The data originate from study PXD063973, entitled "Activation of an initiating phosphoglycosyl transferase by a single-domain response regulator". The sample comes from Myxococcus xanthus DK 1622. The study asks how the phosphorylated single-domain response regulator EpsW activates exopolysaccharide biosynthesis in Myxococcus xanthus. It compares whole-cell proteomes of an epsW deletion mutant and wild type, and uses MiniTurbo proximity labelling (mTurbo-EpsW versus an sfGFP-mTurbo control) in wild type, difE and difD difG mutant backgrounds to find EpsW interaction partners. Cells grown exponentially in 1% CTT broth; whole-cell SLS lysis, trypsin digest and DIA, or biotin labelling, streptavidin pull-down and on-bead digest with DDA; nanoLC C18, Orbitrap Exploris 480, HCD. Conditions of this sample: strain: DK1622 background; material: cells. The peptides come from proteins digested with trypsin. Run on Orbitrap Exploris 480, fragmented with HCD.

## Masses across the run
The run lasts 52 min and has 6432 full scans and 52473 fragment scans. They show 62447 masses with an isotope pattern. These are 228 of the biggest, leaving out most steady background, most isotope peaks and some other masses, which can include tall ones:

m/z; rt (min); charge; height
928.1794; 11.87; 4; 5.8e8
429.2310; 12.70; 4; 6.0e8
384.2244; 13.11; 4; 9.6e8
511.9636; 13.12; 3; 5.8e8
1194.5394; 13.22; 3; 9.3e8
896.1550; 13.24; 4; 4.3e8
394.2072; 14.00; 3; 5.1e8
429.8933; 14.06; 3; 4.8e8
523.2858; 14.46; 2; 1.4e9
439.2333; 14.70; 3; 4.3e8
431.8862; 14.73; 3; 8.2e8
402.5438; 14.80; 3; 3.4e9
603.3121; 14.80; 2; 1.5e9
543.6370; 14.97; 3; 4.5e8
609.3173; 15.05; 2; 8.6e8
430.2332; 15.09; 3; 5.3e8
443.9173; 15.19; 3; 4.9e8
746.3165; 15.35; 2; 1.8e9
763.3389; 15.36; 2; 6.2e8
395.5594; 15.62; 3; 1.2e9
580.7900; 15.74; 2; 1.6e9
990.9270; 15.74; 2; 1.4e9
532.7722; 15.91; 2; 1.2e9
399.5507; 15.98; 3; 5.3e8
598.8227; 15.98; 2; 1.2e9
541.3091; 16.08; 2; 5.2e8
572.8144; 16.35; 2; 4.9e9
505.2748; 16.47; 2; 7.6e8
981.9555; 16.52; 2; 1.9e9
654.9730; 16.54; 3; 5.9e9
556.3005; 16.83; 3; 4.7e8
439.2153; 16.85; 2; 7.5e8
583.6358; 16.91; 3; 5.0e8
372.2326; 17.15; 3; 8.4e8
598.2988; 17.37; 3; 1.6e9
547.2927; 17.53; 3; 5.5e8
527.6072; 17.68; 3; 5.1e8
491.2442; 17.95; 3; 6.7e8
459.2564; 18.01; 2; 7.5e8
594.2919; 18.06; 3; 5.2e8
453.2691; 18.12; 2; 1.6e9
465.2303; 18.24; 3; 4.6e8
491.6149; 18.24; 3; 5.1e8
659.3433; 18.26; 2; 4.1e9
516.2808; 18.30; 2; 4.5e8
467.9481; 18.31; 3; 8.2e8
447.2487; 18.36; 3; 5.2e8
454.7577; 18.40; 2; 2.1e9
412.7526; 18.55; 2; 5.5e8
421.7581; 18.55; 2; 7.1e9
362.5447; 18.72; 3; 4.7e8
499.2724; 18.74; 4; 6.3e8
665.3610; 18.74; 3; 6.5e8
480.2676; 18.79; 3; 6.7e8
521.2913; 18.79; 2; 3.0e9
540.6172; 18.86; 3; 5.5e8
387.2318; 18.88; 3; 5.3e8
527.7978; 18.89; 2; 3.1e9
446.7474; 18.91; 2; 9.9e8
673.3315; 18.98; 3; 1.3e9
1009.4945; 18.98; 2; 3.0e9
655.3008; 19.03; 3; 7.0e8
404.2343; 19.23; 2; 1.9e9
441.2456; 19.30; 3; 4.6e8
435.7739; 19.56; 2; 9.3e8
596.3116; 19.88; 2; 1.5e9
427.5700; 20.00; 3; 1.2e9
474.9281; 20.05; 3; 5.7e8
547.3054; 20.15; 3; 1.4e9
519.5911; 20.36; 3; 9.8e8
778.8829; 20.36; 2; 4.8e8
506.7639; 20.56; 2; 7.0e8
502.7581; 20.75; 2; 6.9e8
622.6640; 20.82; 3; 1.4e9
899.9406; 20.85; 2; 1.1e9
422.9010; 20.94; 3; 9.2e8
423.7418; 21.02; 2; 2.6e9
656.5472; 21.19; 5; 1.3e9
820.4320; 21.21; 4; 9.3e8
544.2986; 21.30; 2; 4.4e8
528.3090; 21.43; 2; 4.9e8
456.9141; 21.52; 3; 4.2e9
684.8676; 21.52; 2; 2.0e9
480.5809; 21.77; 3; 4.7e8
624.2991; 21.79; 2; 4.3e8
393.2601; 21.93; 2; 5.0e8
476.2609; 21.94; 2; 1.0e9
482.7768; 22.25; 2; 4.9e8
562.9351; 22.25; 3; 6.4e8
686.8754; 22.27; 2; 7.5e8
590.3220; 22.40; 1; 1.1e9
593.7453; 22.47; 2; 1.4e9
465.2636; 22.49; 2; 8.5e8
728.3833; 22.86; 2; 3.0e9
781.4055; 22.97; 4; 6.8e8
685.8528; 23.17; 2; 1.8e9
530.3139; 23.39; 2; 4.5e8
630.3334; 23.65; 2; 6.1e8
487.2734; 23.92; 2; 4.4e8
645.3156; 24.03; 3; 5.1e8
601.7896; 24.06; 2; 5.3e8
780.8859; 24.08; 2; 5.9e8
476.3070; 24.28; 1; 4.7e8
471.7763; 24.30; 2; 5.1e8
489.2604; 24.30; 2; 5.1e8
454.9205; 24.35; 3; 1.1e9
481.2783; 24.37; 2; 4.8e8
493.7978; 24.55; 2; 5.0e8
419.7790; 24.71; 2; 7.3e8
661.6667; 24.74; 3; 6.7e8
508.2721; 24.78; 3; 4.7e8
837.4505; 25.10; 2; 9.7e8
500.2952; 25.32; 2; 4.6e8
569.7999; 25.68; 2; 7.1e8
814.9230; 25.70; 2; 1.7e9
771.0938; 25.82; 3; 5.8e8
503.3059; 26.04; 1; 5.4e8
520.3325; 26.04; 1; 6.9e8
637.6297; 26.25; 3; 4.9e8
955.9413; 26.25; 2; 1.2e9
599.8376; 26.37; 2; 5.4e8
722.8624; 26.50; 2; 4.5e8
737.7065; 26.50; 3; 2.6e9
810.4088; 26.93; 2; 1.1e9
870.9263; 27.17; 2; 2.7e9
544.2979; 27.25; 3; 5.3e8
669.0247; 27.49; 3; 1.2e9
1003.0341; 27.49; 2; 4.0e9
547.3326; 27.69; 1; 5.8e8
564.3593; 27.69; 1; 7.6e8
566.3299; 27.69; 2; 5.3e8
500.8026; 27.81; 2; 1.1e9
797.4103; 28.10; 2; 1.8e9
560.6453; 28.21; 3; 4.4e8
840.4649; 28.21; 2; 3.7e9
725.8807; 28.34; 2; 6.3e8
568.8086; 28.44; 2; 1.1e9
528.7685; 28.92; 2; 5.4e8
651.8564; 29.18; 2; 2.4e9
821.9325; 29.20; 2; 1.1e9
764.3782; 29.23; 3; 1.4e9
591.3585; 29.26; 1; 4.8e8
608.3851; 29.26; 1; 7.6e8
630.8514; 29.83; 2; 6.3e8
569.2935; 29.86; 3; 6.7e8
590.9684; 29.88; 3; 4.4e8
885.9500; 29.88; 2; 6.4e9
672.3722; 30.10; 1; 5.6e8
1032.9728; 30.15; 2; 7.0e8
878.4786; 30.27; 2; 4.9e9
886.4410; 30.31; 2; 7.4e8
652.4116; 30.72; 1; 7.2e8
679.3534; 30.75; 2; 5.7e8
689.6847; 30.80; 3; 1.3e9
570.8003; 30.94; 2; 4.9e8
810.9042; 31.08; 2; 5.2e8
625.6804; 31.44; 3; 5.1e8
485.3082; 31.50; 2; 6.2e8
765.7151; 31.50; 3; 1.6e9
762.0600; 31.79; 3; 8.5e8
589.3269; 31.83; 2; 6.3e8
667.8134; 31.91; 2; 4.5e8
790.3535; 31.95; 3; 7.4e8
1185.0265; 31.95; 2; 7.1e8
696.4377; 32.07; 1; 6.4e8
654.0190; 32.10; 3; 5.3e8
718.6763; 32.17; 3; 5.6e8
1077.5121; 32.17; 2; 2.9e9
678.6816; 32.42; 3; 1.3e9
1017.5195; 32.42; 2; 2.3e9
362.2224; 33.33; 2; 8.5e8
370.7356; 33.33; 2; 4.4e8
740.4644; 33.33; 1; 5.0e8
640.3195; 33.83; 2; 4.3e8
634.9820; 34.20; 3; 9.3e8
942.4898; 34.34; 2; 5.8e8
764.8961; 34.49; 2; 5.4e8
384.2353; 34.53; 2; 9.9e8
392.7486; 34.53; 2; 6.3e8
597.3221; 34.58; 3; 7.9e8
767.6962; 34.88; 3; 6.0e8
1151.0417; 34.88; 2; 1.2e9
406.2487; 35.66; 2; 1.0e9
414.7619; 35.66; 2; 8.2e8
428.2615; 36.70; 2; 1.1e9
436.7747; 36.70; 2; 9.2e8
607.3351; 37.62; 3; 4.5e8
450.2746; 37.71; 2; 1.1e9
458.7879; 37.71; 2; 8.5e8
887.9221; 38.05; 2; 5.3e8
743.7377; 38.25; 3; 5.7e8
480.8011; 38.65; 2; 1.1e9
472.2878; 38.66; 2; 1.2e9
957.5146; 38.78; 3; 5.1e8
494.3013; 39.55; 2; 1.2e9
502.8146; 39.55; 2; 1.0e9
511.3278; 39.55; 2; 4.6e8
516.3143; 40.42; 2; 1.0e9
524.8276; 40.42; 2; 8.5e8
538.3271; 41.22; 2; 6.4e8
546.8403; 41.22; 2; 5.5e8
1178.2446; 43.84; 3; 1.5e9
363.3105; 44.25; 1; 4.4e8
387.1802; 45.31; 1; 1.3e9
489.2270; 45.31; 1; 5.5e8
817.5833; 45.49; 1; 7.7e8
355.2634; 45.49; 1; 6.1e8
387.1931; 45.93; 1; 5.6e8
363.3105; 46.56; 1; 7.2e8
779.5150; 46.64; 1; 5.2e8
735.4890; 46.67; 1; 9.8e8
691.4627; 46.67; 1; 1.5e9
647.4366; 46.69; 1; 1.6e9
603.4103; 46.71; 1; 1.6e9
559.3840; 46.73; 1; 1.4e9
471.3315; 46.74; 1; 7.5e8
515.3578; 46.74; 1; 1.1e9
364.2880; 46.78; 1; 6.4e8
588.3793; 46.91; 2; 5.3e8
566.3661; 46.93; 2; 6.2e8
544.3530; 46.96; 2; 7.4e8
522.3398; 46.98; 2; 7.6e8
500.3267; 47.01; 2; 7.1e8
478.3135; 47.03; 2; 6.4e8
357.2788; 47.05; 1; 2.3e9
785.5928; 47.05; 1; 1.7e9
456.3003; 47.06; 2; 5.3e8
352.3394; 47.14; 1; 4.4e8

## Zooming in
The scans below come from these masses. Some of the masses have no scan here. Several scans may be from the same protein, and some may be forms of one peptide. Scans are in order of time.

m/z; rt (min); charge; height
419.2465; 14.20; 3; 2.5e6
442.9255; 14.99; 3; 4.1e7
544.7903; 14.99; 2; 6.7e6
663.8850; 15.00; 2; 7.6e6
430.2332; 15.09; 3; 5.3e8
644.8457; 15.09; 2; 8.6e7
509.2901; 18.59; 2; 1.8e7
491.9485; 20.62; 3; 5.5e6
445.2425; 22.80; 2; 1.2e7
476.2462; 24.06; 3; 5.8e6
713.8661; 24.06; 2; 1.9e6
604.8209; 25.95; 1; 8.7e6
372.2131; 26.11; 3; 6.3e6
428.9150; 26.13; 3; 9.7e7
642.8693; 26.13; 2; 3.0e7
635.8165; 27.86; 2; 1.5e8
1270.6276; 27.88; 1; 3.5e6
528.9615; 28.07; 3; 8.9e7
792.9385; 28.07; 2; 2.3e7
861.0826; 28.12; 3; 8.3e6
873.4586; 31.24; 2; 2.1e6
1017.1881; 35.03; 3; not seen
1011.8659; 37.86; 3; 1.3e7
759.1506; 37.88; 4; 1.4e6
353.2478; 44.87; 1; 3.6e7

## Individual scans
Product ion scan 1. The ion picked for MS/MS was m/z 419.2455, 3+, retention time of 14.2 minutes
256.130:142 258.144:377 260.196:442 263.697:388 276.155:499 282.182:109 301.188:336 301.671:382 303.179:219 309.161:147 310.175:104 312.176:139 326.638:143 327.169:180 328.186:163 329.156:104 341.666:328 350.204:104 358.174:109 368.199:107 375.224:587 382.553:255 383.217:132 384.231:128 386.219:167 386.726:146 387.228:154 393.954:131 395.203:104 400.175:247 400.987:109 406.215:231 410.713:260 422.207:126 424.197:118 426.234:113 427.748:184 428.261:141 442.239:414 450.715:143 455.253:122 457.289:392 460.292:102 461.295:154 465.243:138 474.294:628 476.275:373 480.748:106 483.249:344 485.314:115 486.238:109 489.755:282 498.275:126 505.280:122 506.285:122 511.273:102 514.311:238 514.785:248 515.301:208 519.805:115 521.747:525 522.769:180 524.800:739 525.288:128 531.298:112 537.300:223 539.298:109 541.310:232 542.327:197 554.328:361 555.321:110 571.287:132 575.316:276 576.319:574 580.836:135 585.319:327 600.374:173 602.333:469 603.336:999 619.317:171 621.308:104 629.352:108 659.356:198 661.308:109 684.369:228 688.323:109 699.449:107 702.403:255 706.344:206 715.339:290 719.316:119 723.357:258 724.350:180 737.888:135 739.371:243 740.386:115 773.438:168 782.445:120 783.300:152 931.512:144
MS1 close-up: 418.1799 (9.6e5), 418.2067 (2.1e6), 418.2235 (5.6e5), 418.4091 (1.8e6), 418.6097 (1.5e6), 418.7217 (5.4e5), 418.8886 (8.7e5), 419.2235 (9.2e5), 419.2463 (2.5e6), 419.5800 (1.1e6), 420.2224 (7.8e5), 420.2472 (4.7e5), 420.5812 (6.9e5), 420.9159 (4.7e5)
Best candidate: VKPGTAVEVVEK, very high
From: Small ribosomal subunit protein uS4A (rpsD1, Q1D749)
Labelled peaks:
- y5, 603.336
- y4, 474.294
- y3, 375.224
- y2, 276.155
- y2-H2O, 258.144
- b6, 554.328
- y5-H2O, 585.319
- y6, 702.403
- y10²⁺, 514.785
- b6-NH3, 537.300
- internal PGTA, 327.169
- y7, 773.438
- internal VEV, 328.186
- y7²⁺, 387.228
- y9, 931.512
- internal PGT, 256.130
- b8-NH3²⁺, 383.217
- b8, 782.445
- internal PGTAV, 426.234
- b11²⁺, 555.321
- internal VEV-H2O, 310.175

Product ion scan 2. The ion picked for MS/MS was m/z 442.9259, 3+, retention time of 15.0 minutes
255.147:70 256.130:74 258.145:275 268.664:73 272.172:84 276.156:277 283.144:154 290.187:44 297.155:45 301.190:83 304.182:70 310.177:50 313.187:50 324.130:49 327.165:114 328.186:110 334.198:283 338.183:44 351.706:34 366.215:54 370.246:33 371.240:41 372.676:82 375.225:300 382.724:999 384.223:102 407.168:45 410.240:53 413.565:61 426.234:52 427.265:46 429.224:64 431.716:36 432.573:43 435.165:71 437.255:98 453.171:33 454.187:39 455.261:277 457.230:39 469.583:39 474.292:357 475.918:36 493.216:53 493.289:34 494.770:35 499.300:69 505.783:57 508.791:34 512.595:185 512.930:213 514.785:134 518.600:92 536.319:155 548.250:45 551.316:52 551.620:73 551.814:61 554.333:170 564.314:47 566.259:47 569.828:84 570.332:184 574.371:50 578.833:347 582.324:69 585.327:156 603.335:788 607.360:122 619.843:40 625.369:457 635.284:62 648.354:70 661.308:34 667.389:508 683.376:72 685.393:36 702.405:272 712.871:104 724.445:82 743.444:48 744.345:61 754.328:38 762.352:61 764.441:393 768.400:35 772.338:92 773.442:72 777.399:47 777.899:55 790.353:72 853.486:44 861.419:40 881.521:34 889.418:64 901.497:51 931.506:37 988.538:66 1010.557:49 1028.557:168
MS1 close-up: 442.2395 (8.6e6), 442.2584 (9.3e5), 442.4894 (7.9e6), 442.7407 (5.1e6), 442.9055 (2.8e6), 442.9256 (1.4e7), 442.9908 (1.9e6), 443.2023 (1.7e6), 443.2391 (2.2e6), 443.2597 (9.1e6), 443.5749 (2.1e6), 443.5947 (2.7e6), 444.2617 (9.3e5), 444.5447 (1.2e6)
Against scan 1, the neutral mass is about 71.04 Da heavier. Recurring here: that scan's y2, y3, y4, y5, y6, y7, y9 and y10²⁺. Moved by the same mass: that scan's b6 to 625.369 (b7 here), b8 to 853.486 (b9 here).
Best candidate: AVKPGTAVEVVEK, very high
From: Small ribosomal subunit protein uS4A (rpsD1, Q1D749)
Labelled peaks:
- y5, 603.335
- b7, 625.369
- y4, 474.292
- y11²⁺, 578.833
- y3, 375.225
- y2, 276.156
- y2-H2O, 258.145
- y6, 702.405
- b6, 554.333
- y10, 1028.557
- y5-H2O, 585.327
- b6-H2O, 536.319
- y10²⁺, 514.785
- b7-H2O, 607.360
- internal PGTA, 327.165
- internal VEV, 328.186
- internal KPGT, 384.223
- p-NH3³⁺, 437.255
- y11-H2O²⁺, 569.828
- internal PGT, 256.130
- b6-H2O²⁺, 268.664
- y7, 773.442
- b7-H2O²⁺, 304.182
- b12-NH3²⁺, 582.324
- y10-H2O²⁺, 505.783
- internal PGTAV, 426.234
- internal VEV-H2O, 310.177
- b7²⁺, 313.187
- y10-H2O, 1010.557
- b9, 853.486
- internal EVVE, 457.230
- y9, 931.506
- y6²⁺, 351.706

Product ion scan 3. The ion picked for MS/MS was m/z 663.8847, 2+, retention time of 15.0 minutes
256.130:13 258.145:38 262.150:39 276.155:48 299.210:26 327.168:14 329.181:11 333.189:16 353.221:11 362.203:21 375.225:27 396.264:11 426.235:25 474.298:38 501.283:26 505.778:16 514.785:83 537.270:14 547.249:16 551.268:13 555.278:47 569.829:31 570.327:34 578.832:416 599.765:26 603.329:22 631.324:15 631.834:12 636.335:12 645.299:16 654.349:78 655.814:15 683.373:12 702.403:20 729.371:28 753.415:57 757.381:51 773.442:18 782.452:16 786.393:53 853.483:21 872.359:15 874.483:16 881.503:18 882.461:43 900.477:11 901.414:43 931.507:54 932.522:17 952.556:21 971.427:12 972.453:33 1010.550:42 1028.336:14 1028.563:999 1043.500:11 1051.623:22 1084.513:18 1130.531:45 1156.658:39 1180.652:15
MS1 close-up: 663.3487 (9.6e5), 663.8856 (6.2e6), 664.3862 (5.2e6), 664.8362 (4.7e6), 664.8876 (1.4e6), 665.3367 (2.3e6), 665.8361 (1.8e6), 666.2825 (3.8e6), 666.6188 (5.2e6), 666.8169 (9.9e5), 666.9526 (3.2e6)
Same neutral mass as scan 2, in a different charge state and at about the same time. The peaks in common include that scan's y4, y5, y6, y7, y9, y10, y10²⁺ and y11²⁺.
Best candidate: AVKPGTAVEVVEK, very high
From: Small ribosomal subunit protein uS4A (rpsD1, Q1D749)
Labelled peaks:
- y10, 1028.563
- y11²⁺, 578.832
- y10²⁺, 514.785
- y9, 931.507
- y2, 276.155
- internal PGTAVE, 555.278
- y10-H2O, 1010.550
- y11, 1156.658
- y2-H2O, 258.145
- y4, 474.298
- y11-NH3²⁺, 570.327
- y11-H2O²⁺, 569.829
- y3, 375.225
- b3, 299.210
- internal PGTAV, 426.235
- y5, 603.329
- b11, 1051.623
- b9, 853.483
- b10, 952.556
- y6, 702.403
- y7, 773.442
- y10-H2O²⁺, 505.778
- y8, 874.483
- b12, 1180.652
- internal PGTA, 327.168
- internal PGT, 256.130
- b4, 396.264
- internal GTAV, 329.181

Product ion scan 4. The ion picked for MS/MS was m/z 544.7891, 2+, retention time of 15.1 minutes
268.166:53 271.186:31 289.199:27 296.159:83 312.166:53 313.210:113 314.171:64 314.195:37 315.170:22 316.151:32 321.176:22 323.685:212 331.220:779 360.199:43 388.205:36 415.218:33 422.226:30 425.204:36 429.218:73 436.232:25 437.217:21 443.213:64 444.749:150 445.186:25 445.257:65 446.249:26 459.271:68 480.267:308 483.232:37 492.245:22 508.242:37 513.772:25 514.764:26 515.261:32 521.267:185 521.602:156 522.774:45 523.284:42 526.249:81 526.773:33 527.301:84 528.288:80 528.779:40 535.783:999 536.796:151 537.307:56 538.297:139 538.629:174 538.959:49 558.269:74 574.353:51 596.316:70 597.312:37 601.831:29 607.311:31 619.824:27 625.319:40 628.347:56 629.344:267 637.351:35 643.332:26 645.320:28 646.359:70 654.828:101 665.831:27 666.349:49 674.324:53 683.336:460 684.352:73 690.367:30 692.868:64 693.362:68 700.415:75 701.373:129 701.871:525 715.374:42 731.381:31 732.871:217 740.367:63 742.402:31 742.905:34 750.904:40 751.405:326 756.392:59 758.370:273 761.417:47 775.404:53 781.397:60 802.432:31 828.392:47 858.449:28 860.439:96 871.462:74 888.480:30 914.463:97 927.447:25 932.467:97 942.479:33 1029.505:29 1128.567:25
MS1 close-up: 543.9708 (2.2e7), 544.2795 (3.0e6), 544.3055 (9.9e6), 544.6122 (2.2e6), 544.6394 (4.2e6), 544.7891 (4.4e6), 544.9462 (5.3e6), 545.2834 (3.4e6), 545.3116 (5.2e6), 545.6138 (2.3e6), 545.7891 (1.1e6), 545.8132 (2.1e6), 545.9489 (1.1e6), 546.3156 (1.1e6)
Best candidate: EALETVDRR, very high
From: Small ribosomal subunit protein uS4A (rpsD1, Q1D749)
Labelled peaks:
- p-H2O²⁺, 535.783
- y2, 331.220
- y8²⁺, 480.267
- b7, 758.370
- y5-NH3, 629.344
- y5²⁺, 323.685
- y7²⁺, 444.749
- y2-H2O, 313.210
- b8, 914.463
- y4-H2O, 527.301
- b3-H2O, 296.159
- b5-H2O, 526.249
- y4-NH3, 528.288
- y7-NH3, 871.462
- y3-NH3, 429.218
- y5, 646.359
- b3, 314.171
- b4, 443.213
- y5-H2O, 628.347
- y6, 775.404
- b6-H2O, 625.319
- y2-NH3, 314.195
- y6²⁺, 388.205
- b4-H2O, 425.204
- a4, 415.218
- internal TVD, 316.151
- y7, 888.480
- b6, 643.332
- y3, 446.249
- y7-NH3²⁺, 436.232
- y5-NH3²⁺, 315.170

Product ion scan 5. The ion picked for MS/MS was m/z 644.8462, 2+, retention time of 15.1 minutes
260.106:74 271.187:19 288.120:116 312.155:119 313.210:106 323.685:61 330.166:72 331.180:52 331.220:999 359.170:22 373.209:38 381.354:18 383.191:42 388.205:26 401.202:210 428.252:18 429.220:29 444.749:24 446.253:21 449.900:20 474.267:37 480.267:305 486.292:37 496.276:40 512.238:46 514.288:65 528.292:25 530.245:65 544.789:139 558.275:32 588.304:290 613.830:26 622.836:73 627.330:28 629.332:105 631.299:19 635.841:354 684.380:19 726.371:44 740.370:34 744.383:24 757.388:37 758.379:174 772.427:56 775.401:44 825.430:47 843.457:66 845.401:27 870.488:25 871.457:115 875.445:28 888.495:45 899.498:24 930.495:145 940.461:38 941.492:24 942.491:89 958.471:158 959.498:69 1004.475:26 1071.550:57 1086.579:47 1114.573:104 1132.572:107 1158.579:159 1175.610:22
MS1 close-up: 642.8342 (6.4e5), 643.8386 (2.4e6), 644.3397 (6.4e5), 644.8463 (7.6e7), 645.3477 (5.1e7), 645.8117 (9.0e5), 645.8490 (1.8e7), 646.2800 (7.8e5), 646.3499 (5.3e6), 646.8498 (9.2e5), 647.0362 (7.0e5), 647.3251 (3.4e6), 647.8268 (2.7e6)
Against scan 4, the neutral mass is about 200.11 Da heavier. Shared peaks include scan 4's y2, y5²⁺, y6, y6²⁺, y7, y7²⁺ and y8²⁺. Moved by the same mass: that scan's b3 to 514.288 (b5 here), b7 to 958.471 (b9 here), b8 to 1114.573 (b10 here).
Best candidate: ISEALETVDRR, very high
From: Small ribosomal subunit protein uS4A (rpsD1, Q1D749)
Labelled peaks:
- y2, 331.220
- p-H2O²⁺, 635.841
- y8²⁺, 480.267
- y10²⁺, 588.304
- b4, 401.202
- y6-NH3, 758.379
- y10-NH3, 1158.579
- b9, 958.471
- y9²⁺, 544.789
- b3-H2O, 312.155
- internal SEA, 288.120
- y7-NH3, 871.457
- y2-H2O, 313.210
- y5-NH3, 629.332
- b10, 1114.573
- y8-NH3, 942.491
- b3, 330.166
- b5, 514.288
- y5²⁺, 323.685
- y9-NH3, 1071.550
- b8-H2O, 825.430
- a10, 1086.579
- y7, 888.495
- b7-H2O, 726.371
- y6, 775.401
- b4-H2O, 383.191
- b5-H2O, 496.276
- b9-H2O, 940.461
- a4, 373.209
- y6-H2O, 757.388
- a5, 486.292
- y3-NH3, 429.220
- y6²⁺, 388.205
- y4-NH3, 528.292
- y7-H2O, 870.488
- b7, 744.383
- y7²⁺, 444.749
- y10, 1175.610

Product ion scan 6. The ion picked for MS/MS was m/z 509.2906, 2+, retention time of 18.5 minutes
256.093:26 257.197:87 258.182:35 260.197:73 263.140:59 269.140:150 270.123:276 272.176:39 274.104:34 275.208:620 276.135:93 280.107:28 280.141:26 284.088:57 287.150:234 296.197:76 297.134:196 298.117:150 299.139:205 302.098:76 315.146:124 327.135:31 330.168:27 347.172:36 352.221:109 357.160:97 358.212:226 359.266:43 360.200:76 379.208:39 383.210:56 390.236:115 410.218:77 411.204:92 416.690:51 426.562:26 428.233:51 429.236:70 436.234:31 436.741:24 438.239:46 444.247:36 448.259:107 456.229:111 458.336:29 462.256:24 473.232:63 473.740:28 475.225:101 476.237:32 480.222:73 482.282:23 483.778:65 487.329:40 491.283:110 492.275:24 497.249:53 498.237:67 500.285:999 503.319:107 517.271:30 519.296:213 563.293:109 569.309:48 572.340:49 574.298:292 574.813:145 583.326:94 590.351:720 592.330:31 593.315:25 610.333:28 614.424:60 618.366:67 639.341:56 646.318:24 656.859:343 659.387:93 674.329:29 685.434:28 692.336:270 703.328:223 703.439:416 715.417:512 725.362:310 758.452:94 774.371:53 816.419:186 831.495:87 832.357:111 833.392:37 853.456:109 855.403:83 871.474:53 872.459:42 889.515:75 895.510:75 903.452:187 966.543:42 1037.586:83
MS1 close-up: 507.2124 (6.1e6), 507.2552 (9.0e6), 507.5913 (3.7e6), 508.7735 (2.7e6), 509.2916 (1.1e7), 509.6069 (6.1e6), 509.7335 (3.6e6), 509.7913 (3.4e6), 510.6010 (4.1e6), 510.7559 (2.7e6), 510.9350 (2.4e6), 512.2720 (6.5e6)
Best candidate: QWISLDKK, very high
From: Small ribosomal subunit protein uS4A (rpsD1, Q1D749)
Labelled peaks:
- p-H2O²⁺, 500.285
- y5, 590.351
- y2, 275.208
- y6, 703.439
- b6-H2O, 725.362
- a2, 287.150
- b2-H2O, 297.134
- b2-NH3, 298.117
- b2, 315.146
- y3, 390.236
- b7-H2O, 853.456
- y6²⁺, 352.221
- y4, 503.319
- b3-NH3, 411.204
- y2-H2O, 257.197
- b3-H2O, 410.218
- y7, 889.515
- internal ISLD, 429.236
- b4-NH3, 498.237
- b4-H2O, 497.249
- b7, 871.474
- b3, 428.233
- y5-H2O, 572.340
- internal SLDK, 444.247
- y2-NH3, 258.182
- b7²⁺, 436.234
- b5-H2O, 610.333

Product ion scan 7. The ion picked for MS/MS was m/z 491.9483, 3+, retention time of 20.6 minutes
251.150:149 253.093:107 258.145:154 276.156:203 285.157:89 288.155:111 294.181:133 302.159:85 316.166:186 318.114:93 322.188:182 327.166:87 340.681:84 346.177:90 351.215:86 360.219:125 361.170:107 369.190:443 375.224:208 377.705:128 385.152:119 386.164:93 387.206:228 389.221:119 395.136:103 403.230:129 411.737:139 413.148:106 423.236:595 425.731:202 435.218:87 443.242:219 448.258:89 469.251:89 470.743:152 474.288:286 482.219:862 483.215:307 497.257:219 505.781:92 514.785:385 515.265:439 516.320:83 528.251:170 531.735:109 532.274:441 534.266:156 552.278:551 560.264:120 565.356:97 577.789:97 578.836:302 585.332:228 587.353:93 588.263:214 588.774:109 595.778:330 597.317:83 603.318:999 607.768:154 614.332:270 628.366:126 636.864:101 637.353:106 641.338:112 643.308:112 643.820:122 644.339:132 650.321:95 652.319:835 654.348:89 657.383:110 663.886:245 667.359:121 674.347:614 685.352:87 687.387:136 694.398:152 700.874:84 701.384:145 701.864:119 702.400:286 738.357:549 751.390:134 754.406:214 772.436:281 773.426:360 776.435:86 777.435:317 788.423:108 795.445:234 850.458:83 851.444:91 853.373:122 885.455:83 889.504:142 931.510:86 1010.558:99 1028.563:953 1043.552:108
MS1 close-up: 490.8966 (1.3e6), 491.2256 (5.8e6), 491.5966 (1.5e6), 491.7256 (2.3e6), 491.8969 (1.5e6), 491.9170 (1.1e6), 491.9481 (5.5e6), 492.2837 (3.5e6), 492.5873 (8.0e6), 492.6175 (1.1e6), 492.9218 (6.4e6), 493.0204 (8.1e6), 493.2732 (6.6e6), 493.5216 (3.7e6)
Compared with scan 2, the neutral mass is about 147.07 Da heavier. Shared peaks include scan 2's y2, y3, y4, y6, y9, y10, y10²⁺ and y11²⁺. Shifted by that mass: that scan's b7 to 772.436 (b8 here).
Best candidate: FAVKPGTAVEVVEK, very high
From: Small ribosomal subunit protein uS4A (rpsD1, Q1D749)
Labelled peaks:
- y10, 1028.563
- y10²⁺, 514.785
- y11²⁺, 578.836
- y4, 474.288
- y6, 702.400
- b8, 772.436
- y13²⁺, 663.886
- y3, 375.224
- y2, 276.156
- y2-H2O, 258.145
- y12²⁺, 628.366
- y10-H2O, 1010.558
- y10-H2O²⁺, 505.781
- internal PGTA, 327.166
- y9, 931.510

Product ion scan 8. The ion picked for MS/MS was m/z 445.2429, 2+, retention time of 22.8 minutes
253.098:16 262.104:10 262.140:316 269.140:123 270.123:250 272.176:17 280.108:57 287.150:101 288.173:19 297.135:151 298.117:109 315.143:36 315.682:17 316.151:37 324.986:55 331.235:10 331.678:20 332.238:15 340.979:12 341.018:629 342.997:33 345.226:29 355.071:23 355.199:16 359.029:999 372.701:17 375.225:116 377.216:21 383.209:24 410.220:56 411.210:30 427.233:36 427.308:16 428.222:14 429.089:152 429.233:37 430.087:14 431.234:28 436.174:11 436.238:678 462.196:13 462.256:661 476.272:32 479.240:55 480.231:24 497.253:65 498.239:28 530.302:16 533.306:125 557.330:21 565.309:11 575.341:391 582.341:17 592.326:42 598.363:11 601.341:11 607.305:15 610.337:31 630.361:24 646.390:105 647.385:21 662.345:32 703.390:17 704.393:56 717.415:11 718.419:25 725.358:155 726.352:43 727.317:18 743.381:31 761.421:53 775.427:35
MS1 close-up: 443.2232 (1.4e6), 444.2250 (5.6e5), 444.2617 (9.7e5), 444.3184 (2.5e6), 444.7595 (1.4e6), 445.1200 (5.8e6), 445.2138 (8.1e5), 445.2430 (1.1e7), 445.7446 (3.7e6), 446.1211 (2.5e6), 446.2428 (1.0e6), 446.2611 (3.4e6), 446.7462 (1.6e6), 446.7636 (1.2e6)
Compared with scan 6, the neutral mass is about 128.10 Da lighter. Shared peaks include that scan's b2. Moved by the same mass: scan 6's b7 to 743.381 (b6 here), y3 to 262.140 (y2 here), y4 to 375.225 (y3 here), y5 to 462.256 (y4 here), y6 to 575.341 (y5 here).
Best candidate: QWISLDK, very high
From: Small ribosomal subunit protein uS4A (rpsD1, Q1D749)
Labelled peaks:
- p-H2O²⁺, 436.238
- y4, 462.256
- y5, 575.341
- y2, 262.140
- b6-H2O, 725.358
- b2-H2O, 297.135
- y3, 375.225
- b2-NH3, 298.117
- a2, 287.150
- b4-H2O, 497.253
- b3-H2O, 410.220
- y6, 761.421
- b6-NH3, 726.352
- internal ISLD, 429.233
- internal SLD, 316.151
- b2, 315.143
- b6, 743.381
- b5-H2O, 610.337
- b4-NH3, 498.239
- y5-H2O, 557.330
- y5²⁺, 288.173
- y6-NH3²⁺, 372.701

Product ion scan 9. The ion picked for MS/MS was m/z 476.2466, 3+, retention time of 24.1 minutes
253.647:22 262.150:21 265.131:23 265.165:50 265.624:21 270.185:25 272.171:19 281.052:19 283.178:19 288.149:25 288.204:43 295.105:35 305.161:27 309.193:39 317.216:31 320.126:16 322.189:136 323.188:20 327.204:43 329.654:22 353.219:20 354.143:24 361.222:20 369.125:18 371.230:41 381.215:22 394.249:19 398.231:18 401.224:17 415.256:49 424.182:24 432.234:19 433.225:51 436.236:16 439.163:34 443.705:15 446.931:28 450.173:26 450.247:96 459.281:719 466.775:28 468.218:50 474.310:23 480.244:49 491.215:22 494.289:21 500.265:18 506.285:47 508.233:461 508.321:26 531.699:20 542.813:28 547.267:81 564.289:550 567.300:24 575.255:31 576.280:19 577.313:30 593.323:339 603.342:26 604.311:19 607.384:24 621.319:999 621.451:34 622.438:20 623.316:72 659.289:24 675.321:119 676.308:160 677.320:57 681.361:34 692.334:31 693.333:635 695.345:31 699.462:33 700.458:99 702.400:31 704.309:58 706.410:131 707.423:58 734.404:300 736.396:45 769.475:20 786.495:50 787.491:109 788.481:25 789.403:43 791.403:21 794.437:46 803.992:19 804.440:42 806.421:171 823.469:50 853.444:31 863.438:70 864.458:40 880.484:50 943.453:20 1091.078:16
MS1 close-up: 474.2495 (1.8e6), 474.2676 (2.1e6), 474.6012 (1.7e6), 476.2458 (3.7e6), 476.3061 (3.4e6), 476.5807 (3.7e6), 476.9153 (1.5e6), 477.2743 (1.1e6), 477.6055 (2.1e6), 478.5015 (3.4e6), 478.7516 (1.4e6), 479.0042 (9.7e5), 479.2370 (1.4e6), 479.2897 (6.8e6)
Best candidate: RMYGLLENQFR, very high
From: Small ribosomal subunit protein uS4A (rpsD1, Q1D749)
Labelled peaks:
- b5, 621.319
- y5, 693.333
- y4, 564.289
- b4, 508.233
- a5, 593.323
- b6, 734.404
- y6, 806.421
- y5-NH3, 676.308
- y2, 322.189
- a6, 706.410
- y5-H2O, 675.321
- y3, 450.247
- y4-NH3, 547.267
- b7, 863.438
- y3-NH3, 433.225
- b8-H2O²⁺, 480.244
- y2-NH3, 305.161
- b2, 288.149
- b4-NH3, 491.215
- y3-H2O, 432.234

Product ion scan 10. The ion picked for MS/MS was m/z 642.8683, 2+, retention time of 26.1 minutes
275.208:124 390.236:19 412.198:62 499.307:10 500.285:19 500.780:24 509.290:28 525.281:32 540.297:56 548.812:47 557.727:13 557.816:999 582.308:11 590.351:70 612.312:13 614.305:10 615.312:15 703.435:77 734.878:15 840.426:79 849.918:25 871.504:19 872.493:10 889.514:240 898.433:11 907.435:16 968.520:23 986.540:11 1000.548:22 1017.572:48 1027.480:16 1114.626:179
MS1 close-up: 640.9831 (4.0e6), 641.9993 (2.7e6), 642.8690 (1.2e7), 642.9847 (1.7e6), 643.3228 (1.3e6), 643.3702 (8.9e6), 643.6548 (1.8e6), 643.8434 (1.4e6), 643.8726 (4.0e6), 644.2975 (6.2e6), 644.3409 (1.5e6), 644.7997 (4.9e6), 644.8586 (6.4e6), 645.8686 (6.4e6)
Relative to scan 6, this peptide measures about 267.16 Da heavier. The peaks in common include that scan's y2, y3, y5, y6 and y7. Shifted by that mass: that scan's b2 to 582.308 (b5 here).
Best candidate: GIPQWISLDKK, very high
From: Small ribosomal subunit protein uS4A (rpsD1, Q1D749)
Labelled peaks:
- y9²⁺, 557.816
- y7, 889.514
- y9, 1114.626
- y2, 275.208
- y6, 703.435
- y5, 590.351
- internal PQW, 412.198
- y8, 1017.572
- y9-H2O²⁺, 548.812
- internal IPQW, 525.281
- y8²⁺, 509.290
- y8-NH3²⁺, 500.780
- y8-NH3, 1000.548
- y7-H2O, 871.504
- y8-H2O²⁺, 500.285
- y3, 390.236
- internal PQWIS, 612.312
- b5, 582.308
- y7-NH3, 872.493

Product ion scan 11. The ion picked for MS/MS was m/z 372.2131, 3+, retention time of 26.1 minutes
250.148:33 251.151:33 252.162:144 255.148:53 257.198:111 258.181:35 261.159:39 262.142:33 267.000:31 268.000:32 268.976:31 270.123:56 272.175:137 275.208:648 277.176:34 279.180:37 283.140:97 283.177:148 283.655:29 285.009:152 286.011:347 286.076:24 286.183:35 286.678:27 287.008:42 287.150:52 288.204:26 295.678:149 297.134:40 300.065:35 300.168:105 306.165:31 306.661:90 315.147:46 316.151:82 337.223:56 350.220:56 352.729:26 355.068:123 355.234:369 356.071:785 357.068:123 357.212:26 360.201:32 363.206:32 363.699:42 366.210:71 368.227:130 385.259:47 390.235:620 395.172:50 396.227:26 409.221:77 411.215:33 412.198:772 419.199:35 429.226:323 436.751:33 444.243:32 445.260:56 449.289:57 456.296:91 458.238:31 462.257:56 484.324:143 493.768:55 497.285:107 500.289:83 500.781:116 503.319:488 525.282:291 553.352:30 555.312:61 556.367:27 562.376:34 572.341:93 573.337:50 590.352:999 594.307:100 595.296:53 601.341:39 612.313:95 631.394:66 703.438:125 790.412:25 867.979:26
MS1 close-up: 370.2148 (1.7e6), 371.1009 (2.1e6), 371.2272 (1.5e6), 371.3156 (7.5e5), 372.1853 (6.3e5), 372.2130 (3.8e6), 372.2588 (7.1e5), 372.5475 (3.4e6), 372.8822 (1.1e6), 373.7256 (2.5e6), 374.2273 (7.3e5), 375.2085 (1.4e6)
Compared with scan 6, the neutral mass is about 97.05 Da heavier. Shared peaks include that scan's y2, y3, y4, y5 and y6. Moved by the same mass: scan 6's b2 to 412.198 (b3 here), b3 to 525.282 (b4 here).
Best candidate: PQWISLDKK, very high
From: Small ribosomal subunit protein uS4A (rpsD1, Q1D749)
Labelled peaks:
- y5, 590.352
- b3, 412.198
- y2, 275.208
- y3, 390.235
- y4, 503.319
- b4, 525.282
- y5²⁺, 295.678
- y4²⁺, 252.162
- y6, 703.438
- y8-NH3²⁺, 500.781
- y2-H2O, 257.198
- a4, 497.285
- b5-H2O, 594.307
- b5, 612.313
- y5-H2O, 572.341
- y8-H2O²⁺, 500.289
- internal SLD, 316.151
- p-H2O³⁺, 366.210
- y7²⁺, 445.260
- internal QW-CO, 287.150
- b3-NH3, 395.172
- internal QW, 315.147
- y2-NH3, 258.181
- y7-NH3²⁺, 436.751
- internal SLDK, 444.243
- internal LDK, 357.212

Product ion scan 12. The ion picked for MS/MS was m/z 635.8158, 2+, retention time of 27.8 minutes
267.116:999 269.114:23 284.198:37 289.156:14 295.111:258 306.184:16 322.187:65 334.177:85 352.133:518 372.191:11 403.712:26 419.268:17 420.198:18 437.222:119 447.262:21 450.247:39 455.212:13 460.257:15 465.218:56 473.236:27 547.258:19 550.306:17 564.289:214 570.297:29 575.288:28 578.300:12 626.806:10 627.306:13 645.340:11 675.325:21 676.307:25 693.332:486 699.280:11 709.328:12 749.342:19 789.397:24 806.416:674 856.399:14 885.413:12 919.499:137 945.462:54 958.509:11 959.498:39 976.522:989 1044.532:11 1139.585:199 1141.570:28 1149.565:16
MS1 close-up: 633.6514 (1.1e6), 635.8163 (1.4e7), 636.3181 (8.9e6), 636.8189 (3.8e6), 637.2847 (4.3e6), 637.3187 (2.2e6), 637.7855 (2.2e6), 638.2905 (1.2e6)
Relative to scan 9, this peptide measures about 156.10 Da lighter. The peaks in common include that scan's y2, y3, y4, y5 and y6. Moved by the same mass: that scan's b4 to 352.133 (b3 here), b5 to 465.218 (b4 here), b6 to 578.300 (b5 here).
Best candidate: MYGLLENQFR, very high
From: Small ribosomal subunit protein uS4A (rpsD1, Q1D749)
Labelled peaks:
- a2, 267.116
- y8, 976.522
- y6, 806.416
- b3, 352.133
- y5, 693.332
- b2, 295.111
- y4, 564.289
- y9, 1139.585
- y7, 919.499
- a4, 437.222
- internal YGL, 334.177
- y2, 322.187
- b4, 465.218
- y8-NH3, 959.498
- y3, 450.247
- internal GLL, 284.198
- y9²⁺, 570.297
- y6²⁺, 403.712
- y5-NH3, 676.307
- y6-NH3, 789.397
- internal YGLL, 447.262
- y5-H2O, 675.325
- y4-NH3, 547.258
- a5, 550.306
- y7²⁺, 460.257
- p-NH3²⁺, 627.306
- b5, 578.300
- y8-H2O, 958.509
- p-H2O²⁺, 626.806

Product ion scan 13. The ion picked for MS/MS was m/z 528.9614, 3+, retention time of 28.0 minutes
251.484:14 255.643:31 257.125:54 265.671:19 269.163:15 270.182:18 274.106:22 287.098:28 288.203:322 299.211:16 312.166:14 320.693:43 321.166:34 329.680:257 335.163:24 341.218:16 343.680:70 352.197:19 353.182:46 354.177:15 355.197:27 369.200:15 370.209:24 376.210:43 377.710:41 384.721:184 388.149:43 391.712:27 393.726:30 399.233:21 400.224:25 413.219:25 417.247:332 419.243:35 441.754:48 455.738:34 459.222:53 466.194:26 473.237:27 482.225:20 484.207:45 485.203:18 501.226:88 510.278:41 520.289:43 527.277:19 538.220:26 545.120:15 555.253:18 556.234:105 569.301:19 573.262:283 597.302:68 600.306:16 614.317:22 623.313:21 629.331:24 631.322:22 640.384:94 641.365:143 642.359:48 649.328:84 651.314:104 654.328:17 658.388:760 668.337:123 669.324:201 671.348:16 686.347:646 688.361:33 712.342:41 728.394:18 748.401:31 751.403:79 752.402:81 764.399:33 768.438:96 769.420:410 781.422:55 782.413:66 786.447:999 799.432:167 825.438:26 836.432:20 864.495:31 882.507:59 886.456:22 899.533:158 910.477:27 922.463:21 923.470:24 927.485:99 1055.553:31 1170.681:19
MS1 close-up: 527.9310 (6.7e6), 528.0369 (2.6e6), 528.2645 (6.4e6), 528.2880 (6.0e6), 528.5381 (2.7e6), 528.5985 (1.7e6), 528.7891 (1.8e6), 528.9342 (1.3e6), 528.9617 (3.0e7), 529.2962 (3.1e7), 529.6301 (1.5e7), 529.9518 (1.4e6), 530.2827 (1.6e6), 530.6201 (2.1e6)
Best candidate: GKTGDNLLQQLELR, very high
From: Small ribosomal subunit protein uS4A (rpsD1, Q1D749)
Labelled peaks:
- y6, 786.447
- y5, 658.388
- b7, 686.347
- y6-NH3, 769.420
- y3, 417.247
- y2, 288.203
- b6, 573.262
- b7-NH3, 669.324
- y6-H2O²⁺, 384.721
- b8, 799.432
- y7, 899.533
- y5-NH3, 641.365
- b7-H2O, 668.337
- b6-NH3, 556.234
- b9, 927.485
- y6-H2O, 768.438
- y5-H2O, 640.384
- b7²⁺, 343.680
- b8-NH3, 782.413
- y7-NH3, 882.507
- b8-H2O, 781.422
- internal QQ, 257.125
- b5, 459.222
- y7-NH3²⁺, 441.754
- y5-H2O²⁺, 320.693
- internal TGDN, 388.149
- b9-NH3²⁺, 455.738
- b10, 1055.553
- y6²⁺, 393.726
- internal GDN, 287.098
- b9-NH3, 910.477
- b8-NH3²⁺, 391.712
- b8²⁺, 400.224
- internal LQQ, 370.209
- b7-NH3²⁺, 335.163
- internal TGD, 274.106
- y3-H2O, 399.233
- y4²⁺, 265.671
- b6-H2O, 555.253
- internal NLL, 341.218
- b3-H2O, 269.163

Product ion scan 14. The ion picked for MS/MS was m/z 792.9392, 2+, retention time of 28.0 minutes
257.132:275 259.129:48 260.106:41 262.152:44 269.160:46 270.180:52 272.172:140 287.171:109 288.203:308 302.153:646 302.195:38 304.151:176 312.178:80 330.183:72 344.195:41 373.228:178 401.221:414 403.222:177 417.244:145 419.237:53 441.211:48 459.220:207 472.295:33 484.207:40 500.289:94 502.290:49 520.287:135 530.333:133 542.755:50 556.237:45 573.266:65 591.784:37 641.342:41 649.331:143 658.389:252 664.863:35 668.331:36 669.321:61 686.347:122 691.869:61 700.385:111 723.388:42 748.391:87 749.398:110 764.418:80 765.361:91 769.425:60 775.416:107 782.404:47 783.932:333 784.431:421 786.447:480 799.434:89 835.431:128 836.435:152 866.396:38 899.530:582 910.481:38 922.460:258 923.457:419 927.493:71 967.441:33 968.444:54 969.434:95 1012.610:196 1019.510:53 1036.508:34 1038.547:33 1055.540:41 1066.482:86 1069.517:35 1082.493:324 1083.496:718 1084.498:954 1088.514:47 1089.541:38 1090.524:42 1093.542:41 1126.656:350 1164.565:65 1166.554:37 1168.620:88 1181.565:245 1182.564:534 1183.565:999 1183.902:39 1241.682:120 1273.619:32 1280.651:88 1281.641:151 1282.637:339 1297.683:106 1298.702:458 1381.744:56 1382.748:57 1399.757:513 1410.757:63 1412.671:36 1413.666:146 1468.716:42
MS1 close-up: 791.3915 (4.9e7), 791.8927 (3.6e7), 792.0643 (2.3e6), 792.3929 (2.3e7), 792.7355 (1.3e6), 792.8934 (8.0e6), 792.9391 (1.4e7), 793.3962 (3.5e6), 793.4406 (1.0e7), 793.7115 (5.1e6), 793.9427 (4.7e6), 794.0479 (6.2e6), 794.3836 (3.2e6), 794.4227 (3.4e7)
The same neutral mass as scan 13, at another charge and at about the same time. Recurring here: that scan's b8, b9, b10, y2, y3, y5, y6 and y7.
Best candidate: GKTGDNLLQQLELR, very high
From: Small ribosomal subunit protein uS4A (rpsD1, Q1D749)
Labelled peaks:
- y7, 899.530
- y12, 1399.757
- y6, 786.447
- y11, 1298.702
- p-NH3²⁺, 784.431
- y9, 1126.656
- p-H2O²⁺, 783.932
- y2, 288.203
- y5, 658.389
- b5, 459.220
- y8, 1012.610
- y3, 417.244
- b12²⁺, 649.331
- y4, 530.333
- b7, 686.347
- y10, 1241.682
- y12²⁺, 700.385
- b3, 287.171
- b12, 1297.683
- b8, 799.434
- b11, 1168.620
- b12-NH3, 1280.651
- y13²⁺, 764.418
- b9, 927.493
- b6, 573.266
- b13, 1410.757
- y12-NH3²⁺, 691.869
- b7-NH3, 669.321
- y6-NH3, 769.425
- y12-NH3, 1382.748
- y12-H2O, 1381.744
- b5-H2O, 441.211
- b8-NH3, 782.404
- b3-H2O, 269.160
- b6-NH3, 556.237
- b10, 1055.540
- y11-NH3²⁺, 641.342
- b4, 344.195
- b9-NH3, 910.481
- b7-H2O, 668.331

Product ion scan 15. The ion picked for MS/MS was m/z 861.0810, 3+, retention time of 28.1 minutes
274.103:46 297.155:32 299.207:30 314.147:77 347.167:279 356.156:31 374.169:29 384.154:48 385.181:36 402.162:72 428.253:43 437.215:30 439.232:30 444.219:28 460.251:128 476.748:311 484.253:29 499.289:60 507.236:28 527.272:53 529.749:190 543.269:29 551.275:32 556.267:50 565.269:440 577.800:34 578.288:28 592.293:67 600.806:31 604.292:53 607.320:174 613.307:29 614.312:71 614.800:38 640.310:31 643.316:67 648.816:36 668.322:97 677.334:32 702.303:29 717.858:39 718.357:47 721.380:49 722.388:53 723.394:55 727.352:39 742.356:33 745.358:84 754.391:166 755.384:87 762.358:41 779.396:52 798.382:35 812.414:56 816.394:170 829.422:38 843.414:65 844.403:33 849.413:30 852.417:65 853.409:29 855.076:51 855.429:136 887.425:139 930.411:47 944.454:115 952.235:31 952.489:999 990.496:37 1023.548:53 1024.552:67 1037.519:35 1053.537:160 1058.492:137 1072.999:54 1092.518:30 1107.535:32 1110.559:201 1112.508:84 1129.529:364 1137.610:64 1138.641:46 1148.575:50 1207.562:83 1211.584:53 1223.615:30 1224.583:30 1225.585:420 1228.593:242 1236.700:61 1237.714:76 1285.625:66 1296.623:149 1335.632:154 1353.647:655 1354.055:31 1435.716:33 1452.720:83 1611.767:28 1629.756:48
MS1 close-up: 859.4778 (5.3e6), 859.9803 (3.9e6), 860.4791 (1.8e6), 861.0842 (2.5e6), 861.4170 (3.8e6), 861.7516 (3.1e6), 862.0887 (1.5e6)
Best candidate: unknown

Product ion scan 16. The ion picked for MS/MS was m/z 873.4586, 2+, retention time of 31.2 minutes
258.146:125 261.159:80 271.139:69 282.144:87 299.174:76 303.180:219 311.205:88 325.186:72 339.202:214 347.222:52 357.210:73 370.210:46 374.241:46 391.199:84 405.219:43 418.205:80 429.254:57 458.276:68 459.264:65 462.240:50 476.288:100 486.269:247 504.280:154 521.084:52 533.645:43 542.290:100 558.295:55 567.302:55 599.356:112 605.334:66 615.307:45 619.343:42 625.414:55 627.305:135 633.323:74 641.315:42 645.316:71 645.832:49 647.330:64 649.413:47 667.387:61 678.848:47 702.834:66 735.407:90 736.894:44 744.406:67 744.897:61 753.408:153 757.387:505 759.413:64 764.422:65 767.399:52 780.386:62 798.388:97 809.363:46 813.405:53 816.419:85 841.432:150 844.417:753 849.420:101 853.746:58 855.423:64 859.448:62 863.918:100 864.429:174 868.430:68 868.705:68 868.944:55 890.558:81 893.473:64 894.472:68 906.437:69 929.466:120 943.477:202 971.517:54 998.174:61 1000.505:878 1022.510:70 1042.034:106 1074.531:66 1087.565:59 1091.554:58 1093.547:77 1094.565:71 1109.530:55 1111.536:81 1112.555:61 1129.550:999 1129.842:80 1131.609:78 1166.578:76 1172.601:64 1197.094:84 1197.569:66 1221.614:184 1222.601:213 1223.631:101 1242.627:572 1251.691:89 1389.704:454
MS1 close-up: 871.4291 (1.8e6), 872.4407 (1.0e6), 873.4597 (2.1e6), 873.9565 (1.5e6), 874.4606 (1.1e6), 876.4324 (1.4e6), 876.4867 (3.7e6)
Best candidate: LGSVFIEGVSPELDAGR, very high
From: Alpha-1,4-glucan:maltose-1-phosphate maltosyltransferase (glgE, Q1D651)
Labelled peaks:
- y11, 1129.550
- y10, 1000.505
- y8, 844.417
- y12, 1242.627
- y7, 757.387
- y13, 1389.704
- b5-H2O, 486.269
- y3, 303.180
- b4-H2O, 339.202
- y9, 943.477
- b5, 504.280
- b3, 258.146
- b6-H2O, 599.356
- a5, 476.288
- internal GSVF, 391.199
- y11-H2O, 1111.536
- y4, 418.205
- internal FI, 261.159
- b4, 357.210
- y14²⁺, 744.897
- b10-H2O, 971.517

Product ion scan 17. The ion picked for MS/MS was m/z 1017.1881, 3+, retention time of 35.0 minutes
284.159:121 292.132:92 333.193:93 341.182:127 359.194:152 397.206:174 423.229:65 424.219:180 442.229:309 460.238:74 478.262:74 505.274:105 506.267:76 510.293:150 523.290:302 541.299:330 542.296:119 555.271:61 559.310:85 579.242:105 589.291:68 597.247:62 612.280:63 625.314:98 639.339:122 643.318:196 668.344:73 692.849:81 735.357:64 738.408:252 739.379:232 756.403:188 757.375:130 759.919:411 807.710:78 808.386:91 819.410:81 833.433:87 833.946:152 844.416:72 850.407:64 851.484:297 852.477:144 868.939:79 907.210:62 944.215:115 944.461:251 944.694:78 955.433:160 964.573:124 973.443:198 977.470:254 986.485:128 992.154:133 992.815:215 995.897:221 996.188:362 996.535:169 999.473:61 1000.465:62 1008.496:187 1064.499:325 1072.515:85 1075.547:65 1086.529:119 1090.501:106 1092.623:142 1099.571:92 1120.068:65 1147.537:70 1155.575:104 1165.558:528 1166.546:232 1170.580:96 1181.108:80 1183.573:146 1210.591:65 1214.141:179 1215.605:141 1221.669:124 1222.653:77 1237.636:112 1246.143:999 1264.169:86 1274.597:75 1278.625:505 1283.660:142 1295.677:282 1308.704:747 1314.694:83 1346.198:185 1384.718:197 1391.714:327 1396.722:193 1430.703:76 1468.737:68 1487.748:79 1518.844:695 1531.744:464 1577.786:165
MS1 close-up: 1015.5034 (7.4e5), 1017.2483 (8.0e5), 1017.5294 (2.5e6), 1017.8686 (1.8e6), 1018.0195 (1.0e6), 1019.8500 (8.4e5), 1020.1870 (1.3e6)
Best candidate: GTVTTVPNREDLTM(+15.99)PISEQLIVELYSK, high
From: Small ribosomal subunit protein uS4A (rpsD1, Q1D749)
Labelled peaks:
- y21²⁺, 1246.143
- y11, 1308.704
- y13, 1518.844
- b14, 1531.744
- y13²⁺, 759.919
- b6-H2O, 541.299
- b5-H2O, 442.229
- y7, 851.484
- y22²⁺, 1295.677
- y6, 738.408
- b13, 1384.718
- y24²⁺, 1396.722
- y23²⁺, 1346.198
- y21-CH4SO²⁺, 1214.141
- y3, 397.206
- b4, 359.194
- y4, 510.293
- b12, 1283.660
- y9, 1092.623
- b14-H2O²⁺, 757.375
- b4-H2O, 341.182
- y10, 1221.669
- y8, 964.573
- y5, 639.339
- y21-NH3²⁺, 1237.636
- b11, 1170.580
- y14²⁺, 833.433
- b6, 559.310
- b13²⁺, 692.849
- b5, 460.238
Looks chimeric with: INTQWLLTSGTTEANAWK [z=2] - y2 333.193, b5 643.318, b6 756.403, y9 977.470, y10 1064.499, y12 1278.625, y13 1391.714

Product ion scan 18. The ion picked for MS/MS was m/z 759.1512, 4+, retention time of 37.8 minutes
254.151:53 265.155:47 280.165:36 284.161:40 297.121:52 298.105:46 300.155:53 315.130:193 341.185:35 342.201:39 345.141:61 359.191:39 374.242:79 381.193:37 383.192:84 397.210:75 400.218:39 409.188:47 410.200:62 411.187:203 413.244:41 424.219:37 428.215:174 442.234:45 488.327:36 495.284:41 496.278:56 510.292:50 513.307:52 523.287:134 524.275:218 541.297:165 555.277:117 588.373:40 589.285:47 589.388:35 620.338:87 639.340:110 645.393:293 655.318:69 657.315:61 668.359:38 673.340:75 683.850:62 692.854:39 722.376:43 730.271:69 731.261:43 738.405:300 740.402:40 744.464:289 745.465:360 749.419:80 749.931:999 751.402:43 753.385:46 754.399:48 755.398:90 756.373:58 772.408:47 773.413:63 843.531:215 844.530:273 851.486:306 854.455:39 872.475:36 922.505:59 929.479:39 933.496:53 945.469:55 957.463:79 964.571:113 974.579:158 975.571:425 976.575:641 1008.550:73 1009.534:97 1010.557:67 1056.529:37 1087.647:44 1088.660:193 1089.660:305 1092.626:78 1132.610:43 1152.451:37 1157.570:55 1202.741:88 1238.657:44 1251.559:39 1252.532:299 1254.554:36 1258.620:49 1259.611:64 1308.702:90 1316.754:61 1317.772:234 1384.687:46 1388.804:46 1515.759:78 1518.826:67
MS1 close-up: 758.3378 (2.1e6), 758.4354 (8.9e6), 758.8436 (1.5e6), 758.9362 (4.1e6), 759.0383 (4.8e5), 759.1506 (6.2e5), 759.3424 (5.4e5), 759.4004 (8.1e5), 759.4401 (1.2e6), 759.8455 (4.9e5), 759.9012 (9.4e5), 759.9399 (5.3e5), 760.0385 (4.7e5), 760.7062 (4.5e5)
Against scan 17, the neutral mass is about 15.97 Da lighter. The peaks in common include that scan's y4, y5, y6, y7, y8, y9, y11 and y13. Shifted by that mass: scan 17's b14 to 1515.759.
Best candidate: GTVTTVPNREDLTMPISEQLIVELYSK, high
From: Small ribosomal subunit protein uS4A (rpsD1, Q1D749)
Labelled peaks:
- y7, 851.486
- y6, 738.405
- b6-H2O, 541.297
- y8, 964.571
- y5, 639.340
- y19³⁺, 755.398
- y11, 1308.702
- b14, 1515.759
- y9, 1092.626
- y3, 397.210
- y13, 1518.826
- b13-H2O²⁺, 683.850
- y4, 510.292
- b8-NH3, 753.385
- b13, 1384.687
- b5-H2O, 442.234
- y19²⁺, 1132.610
- y13-NH3²⁺, 751.402
- b13²⁺, 692.854
- b4, 359.191
- b4-H2O, 341.185
Looks chimeric with: QADLLMVVGTINLK [z=2] - b3 315.130, y3 374.242, b4 428.215, y5 588.373, y6 645.393, y7 744.464, y8 843.531, y10 1087.647

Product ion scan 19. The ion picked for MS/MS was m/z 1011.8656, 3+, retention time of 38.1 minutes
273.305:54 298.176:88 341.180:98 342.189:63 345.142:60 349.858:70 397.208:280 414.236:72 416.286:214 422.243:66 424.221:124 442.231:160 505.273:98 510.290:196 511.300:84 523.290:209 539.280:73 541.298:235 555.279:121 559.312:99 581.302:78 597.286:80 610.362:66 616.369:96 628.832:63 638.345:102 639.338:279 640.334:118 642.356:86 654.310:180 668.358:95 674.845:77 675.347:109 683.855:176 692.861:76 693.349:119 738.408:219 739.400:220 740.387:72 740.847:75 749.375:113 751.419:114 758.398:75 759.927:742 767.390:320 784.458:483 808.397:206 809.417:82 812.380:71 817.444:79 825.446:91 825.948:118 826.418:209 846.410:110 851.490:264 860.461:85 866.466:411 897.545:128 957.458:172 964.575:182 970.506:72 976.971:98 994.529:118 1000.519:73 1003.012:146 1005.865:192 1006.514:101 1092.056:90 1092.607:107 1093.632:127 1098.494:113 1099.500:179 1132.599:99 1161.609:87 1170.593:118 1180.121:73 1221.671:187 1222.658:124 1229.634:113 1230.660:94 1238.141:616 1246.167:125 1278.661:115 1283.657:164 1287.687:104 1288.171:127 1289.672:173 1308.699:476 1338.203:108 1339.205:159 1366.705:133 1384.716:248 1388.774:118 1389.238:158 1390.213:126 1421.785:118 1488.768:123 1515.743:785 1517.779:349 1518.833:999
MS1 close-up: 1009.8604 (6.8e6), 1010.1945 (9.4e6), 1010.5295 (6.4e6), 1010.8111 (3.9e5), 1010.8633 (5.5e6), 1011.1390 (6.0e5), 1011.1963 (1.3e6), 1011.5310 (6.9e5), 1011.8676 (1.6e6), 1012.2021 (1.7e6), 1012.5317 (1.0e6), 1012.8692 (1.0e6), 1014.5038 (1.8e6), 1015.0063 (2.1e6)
The same neutral mass as scan 18, in a different charge state and at about the same time. Shared peaks include that scan's y4, y5, y6, y7, y8, y11, y13 and y19²⁺.
Best candidate: GTVTTVPNREDLTMPISEQLIVELYSK, very high
From: Small ribosomal subunit protein uS4A (rpsD1, Q1D749)
Labelled peaks:
- y13, 1518.833
- b14, 1515.743
- y13²⁺, 759.927
- y21²⁺, 1238.141
- y11, 1308.699
- y3, 397.208
- y5, 639.338
- y7, 851.490
- b13, 1384.716
- b6-H2O, 541.298
- y6, 738.408
- y4, 510.290
- p-H2O³⁺, 1005.865
- y10, 1221.671
- y8, 964.575
- b13-H2O²⁺, 683.855
- b12, 1283.657
- b5-H2O, 442.231
- b13-H2O, 1366.705
- y26²⁺, 1488.768
- internal PISEQ, 555.279
- b11, 1170.593
- y14²⁺ iso1, 825.948
- y12, 1421.785
- y22-H2O²⁺, 1278.661
- y13-NH3²⁺, 751.419
- b14-H2O²⁺, 749.375
- y21-NH3²⁺, 1229.634
- y23²⁺, 1338.203
- y22²⁺, 1287.687
- b7-H2O, 638.345
- b6, 559.312
- y19²⁺, 1132.599
- b4-H2O, 341.180
- internal PISEQL, 668.358
- y14²⁺, 825.446
- b20²⁺, 1092.056
- internal TVP, 298.176
- b13²⁺, 692.861
- internal SEQ, 345.142

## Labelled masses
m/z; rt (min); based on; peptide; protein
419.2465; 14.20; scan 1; VKPGTAVEVVEK; rpsD1
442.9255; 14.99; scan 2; AVKPGTAVEVVEK; rpsD1
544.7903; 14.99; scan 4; EALETVDRR; rpsD1
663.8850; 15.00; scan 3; AVKPGTAVEVVEK; rpsD1
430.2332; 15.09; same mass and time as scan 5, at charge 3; ISEALETVDRR; rpsD1
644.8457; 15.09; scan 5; ISEALETVDRR; rpsD1
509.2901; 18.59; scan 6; QWISLDKK; rpsD1
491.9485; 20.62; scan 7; FAVKPGTAVEVVEK; rpsD1
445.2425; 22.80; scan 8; QWISLDK; rpsD1
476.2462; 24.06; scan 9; RMYGLLENQFR; rpsD1
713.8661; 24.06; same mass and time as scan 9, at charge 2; RMYGLLENQFR; rpsD1
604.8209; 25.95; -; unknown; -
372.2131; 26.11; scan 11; PQWISLDKK; rpsD1
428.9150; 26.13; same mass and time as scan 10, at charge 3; GIPQWISLDKK; rpsD1
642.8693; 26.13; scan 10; GIPQWISLDKK; rpsD1
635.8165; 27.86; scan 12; MYGLLENQFR; rpsD1
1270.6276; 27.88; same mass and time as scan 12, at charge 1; MYGLLENQFR; rpsD1
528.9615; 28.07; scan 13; GKTGDNLLQQLELR; rpsD1
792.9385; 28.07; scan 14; GKTGDNLLQQLELR; rpsD1
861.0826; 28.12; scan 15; unknown; -
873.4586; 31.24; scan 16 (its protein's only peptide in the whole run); LGSVFIEGVSPELDAGR; glgE (rests on one peptide)
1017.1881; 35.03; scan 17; GTVTTVPNREDLTM(+15.99)PISEQLIVELYSK; rpsD1
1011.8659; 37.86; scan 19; GTVTTVPNREDLTMPISEQLIVELYSK; rpsD1
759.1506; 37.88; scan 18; GTVTTVPNREDLTMPISEQLIVELYSK; rpsD1
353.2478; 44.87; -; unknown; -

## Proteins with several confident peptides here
- Scans 1, 2, 3, 4, 5, 6, 7, 8, 9, 10, 11, 12, 13, 14, 17, 18 and 19: 13 peptides of Small ribosomal subunit protein uS4A (rpsD1, Q1D749). These scans cover residues 65-75, 86-99, 137-150, 157-178 and 182-208 of its 208 residues.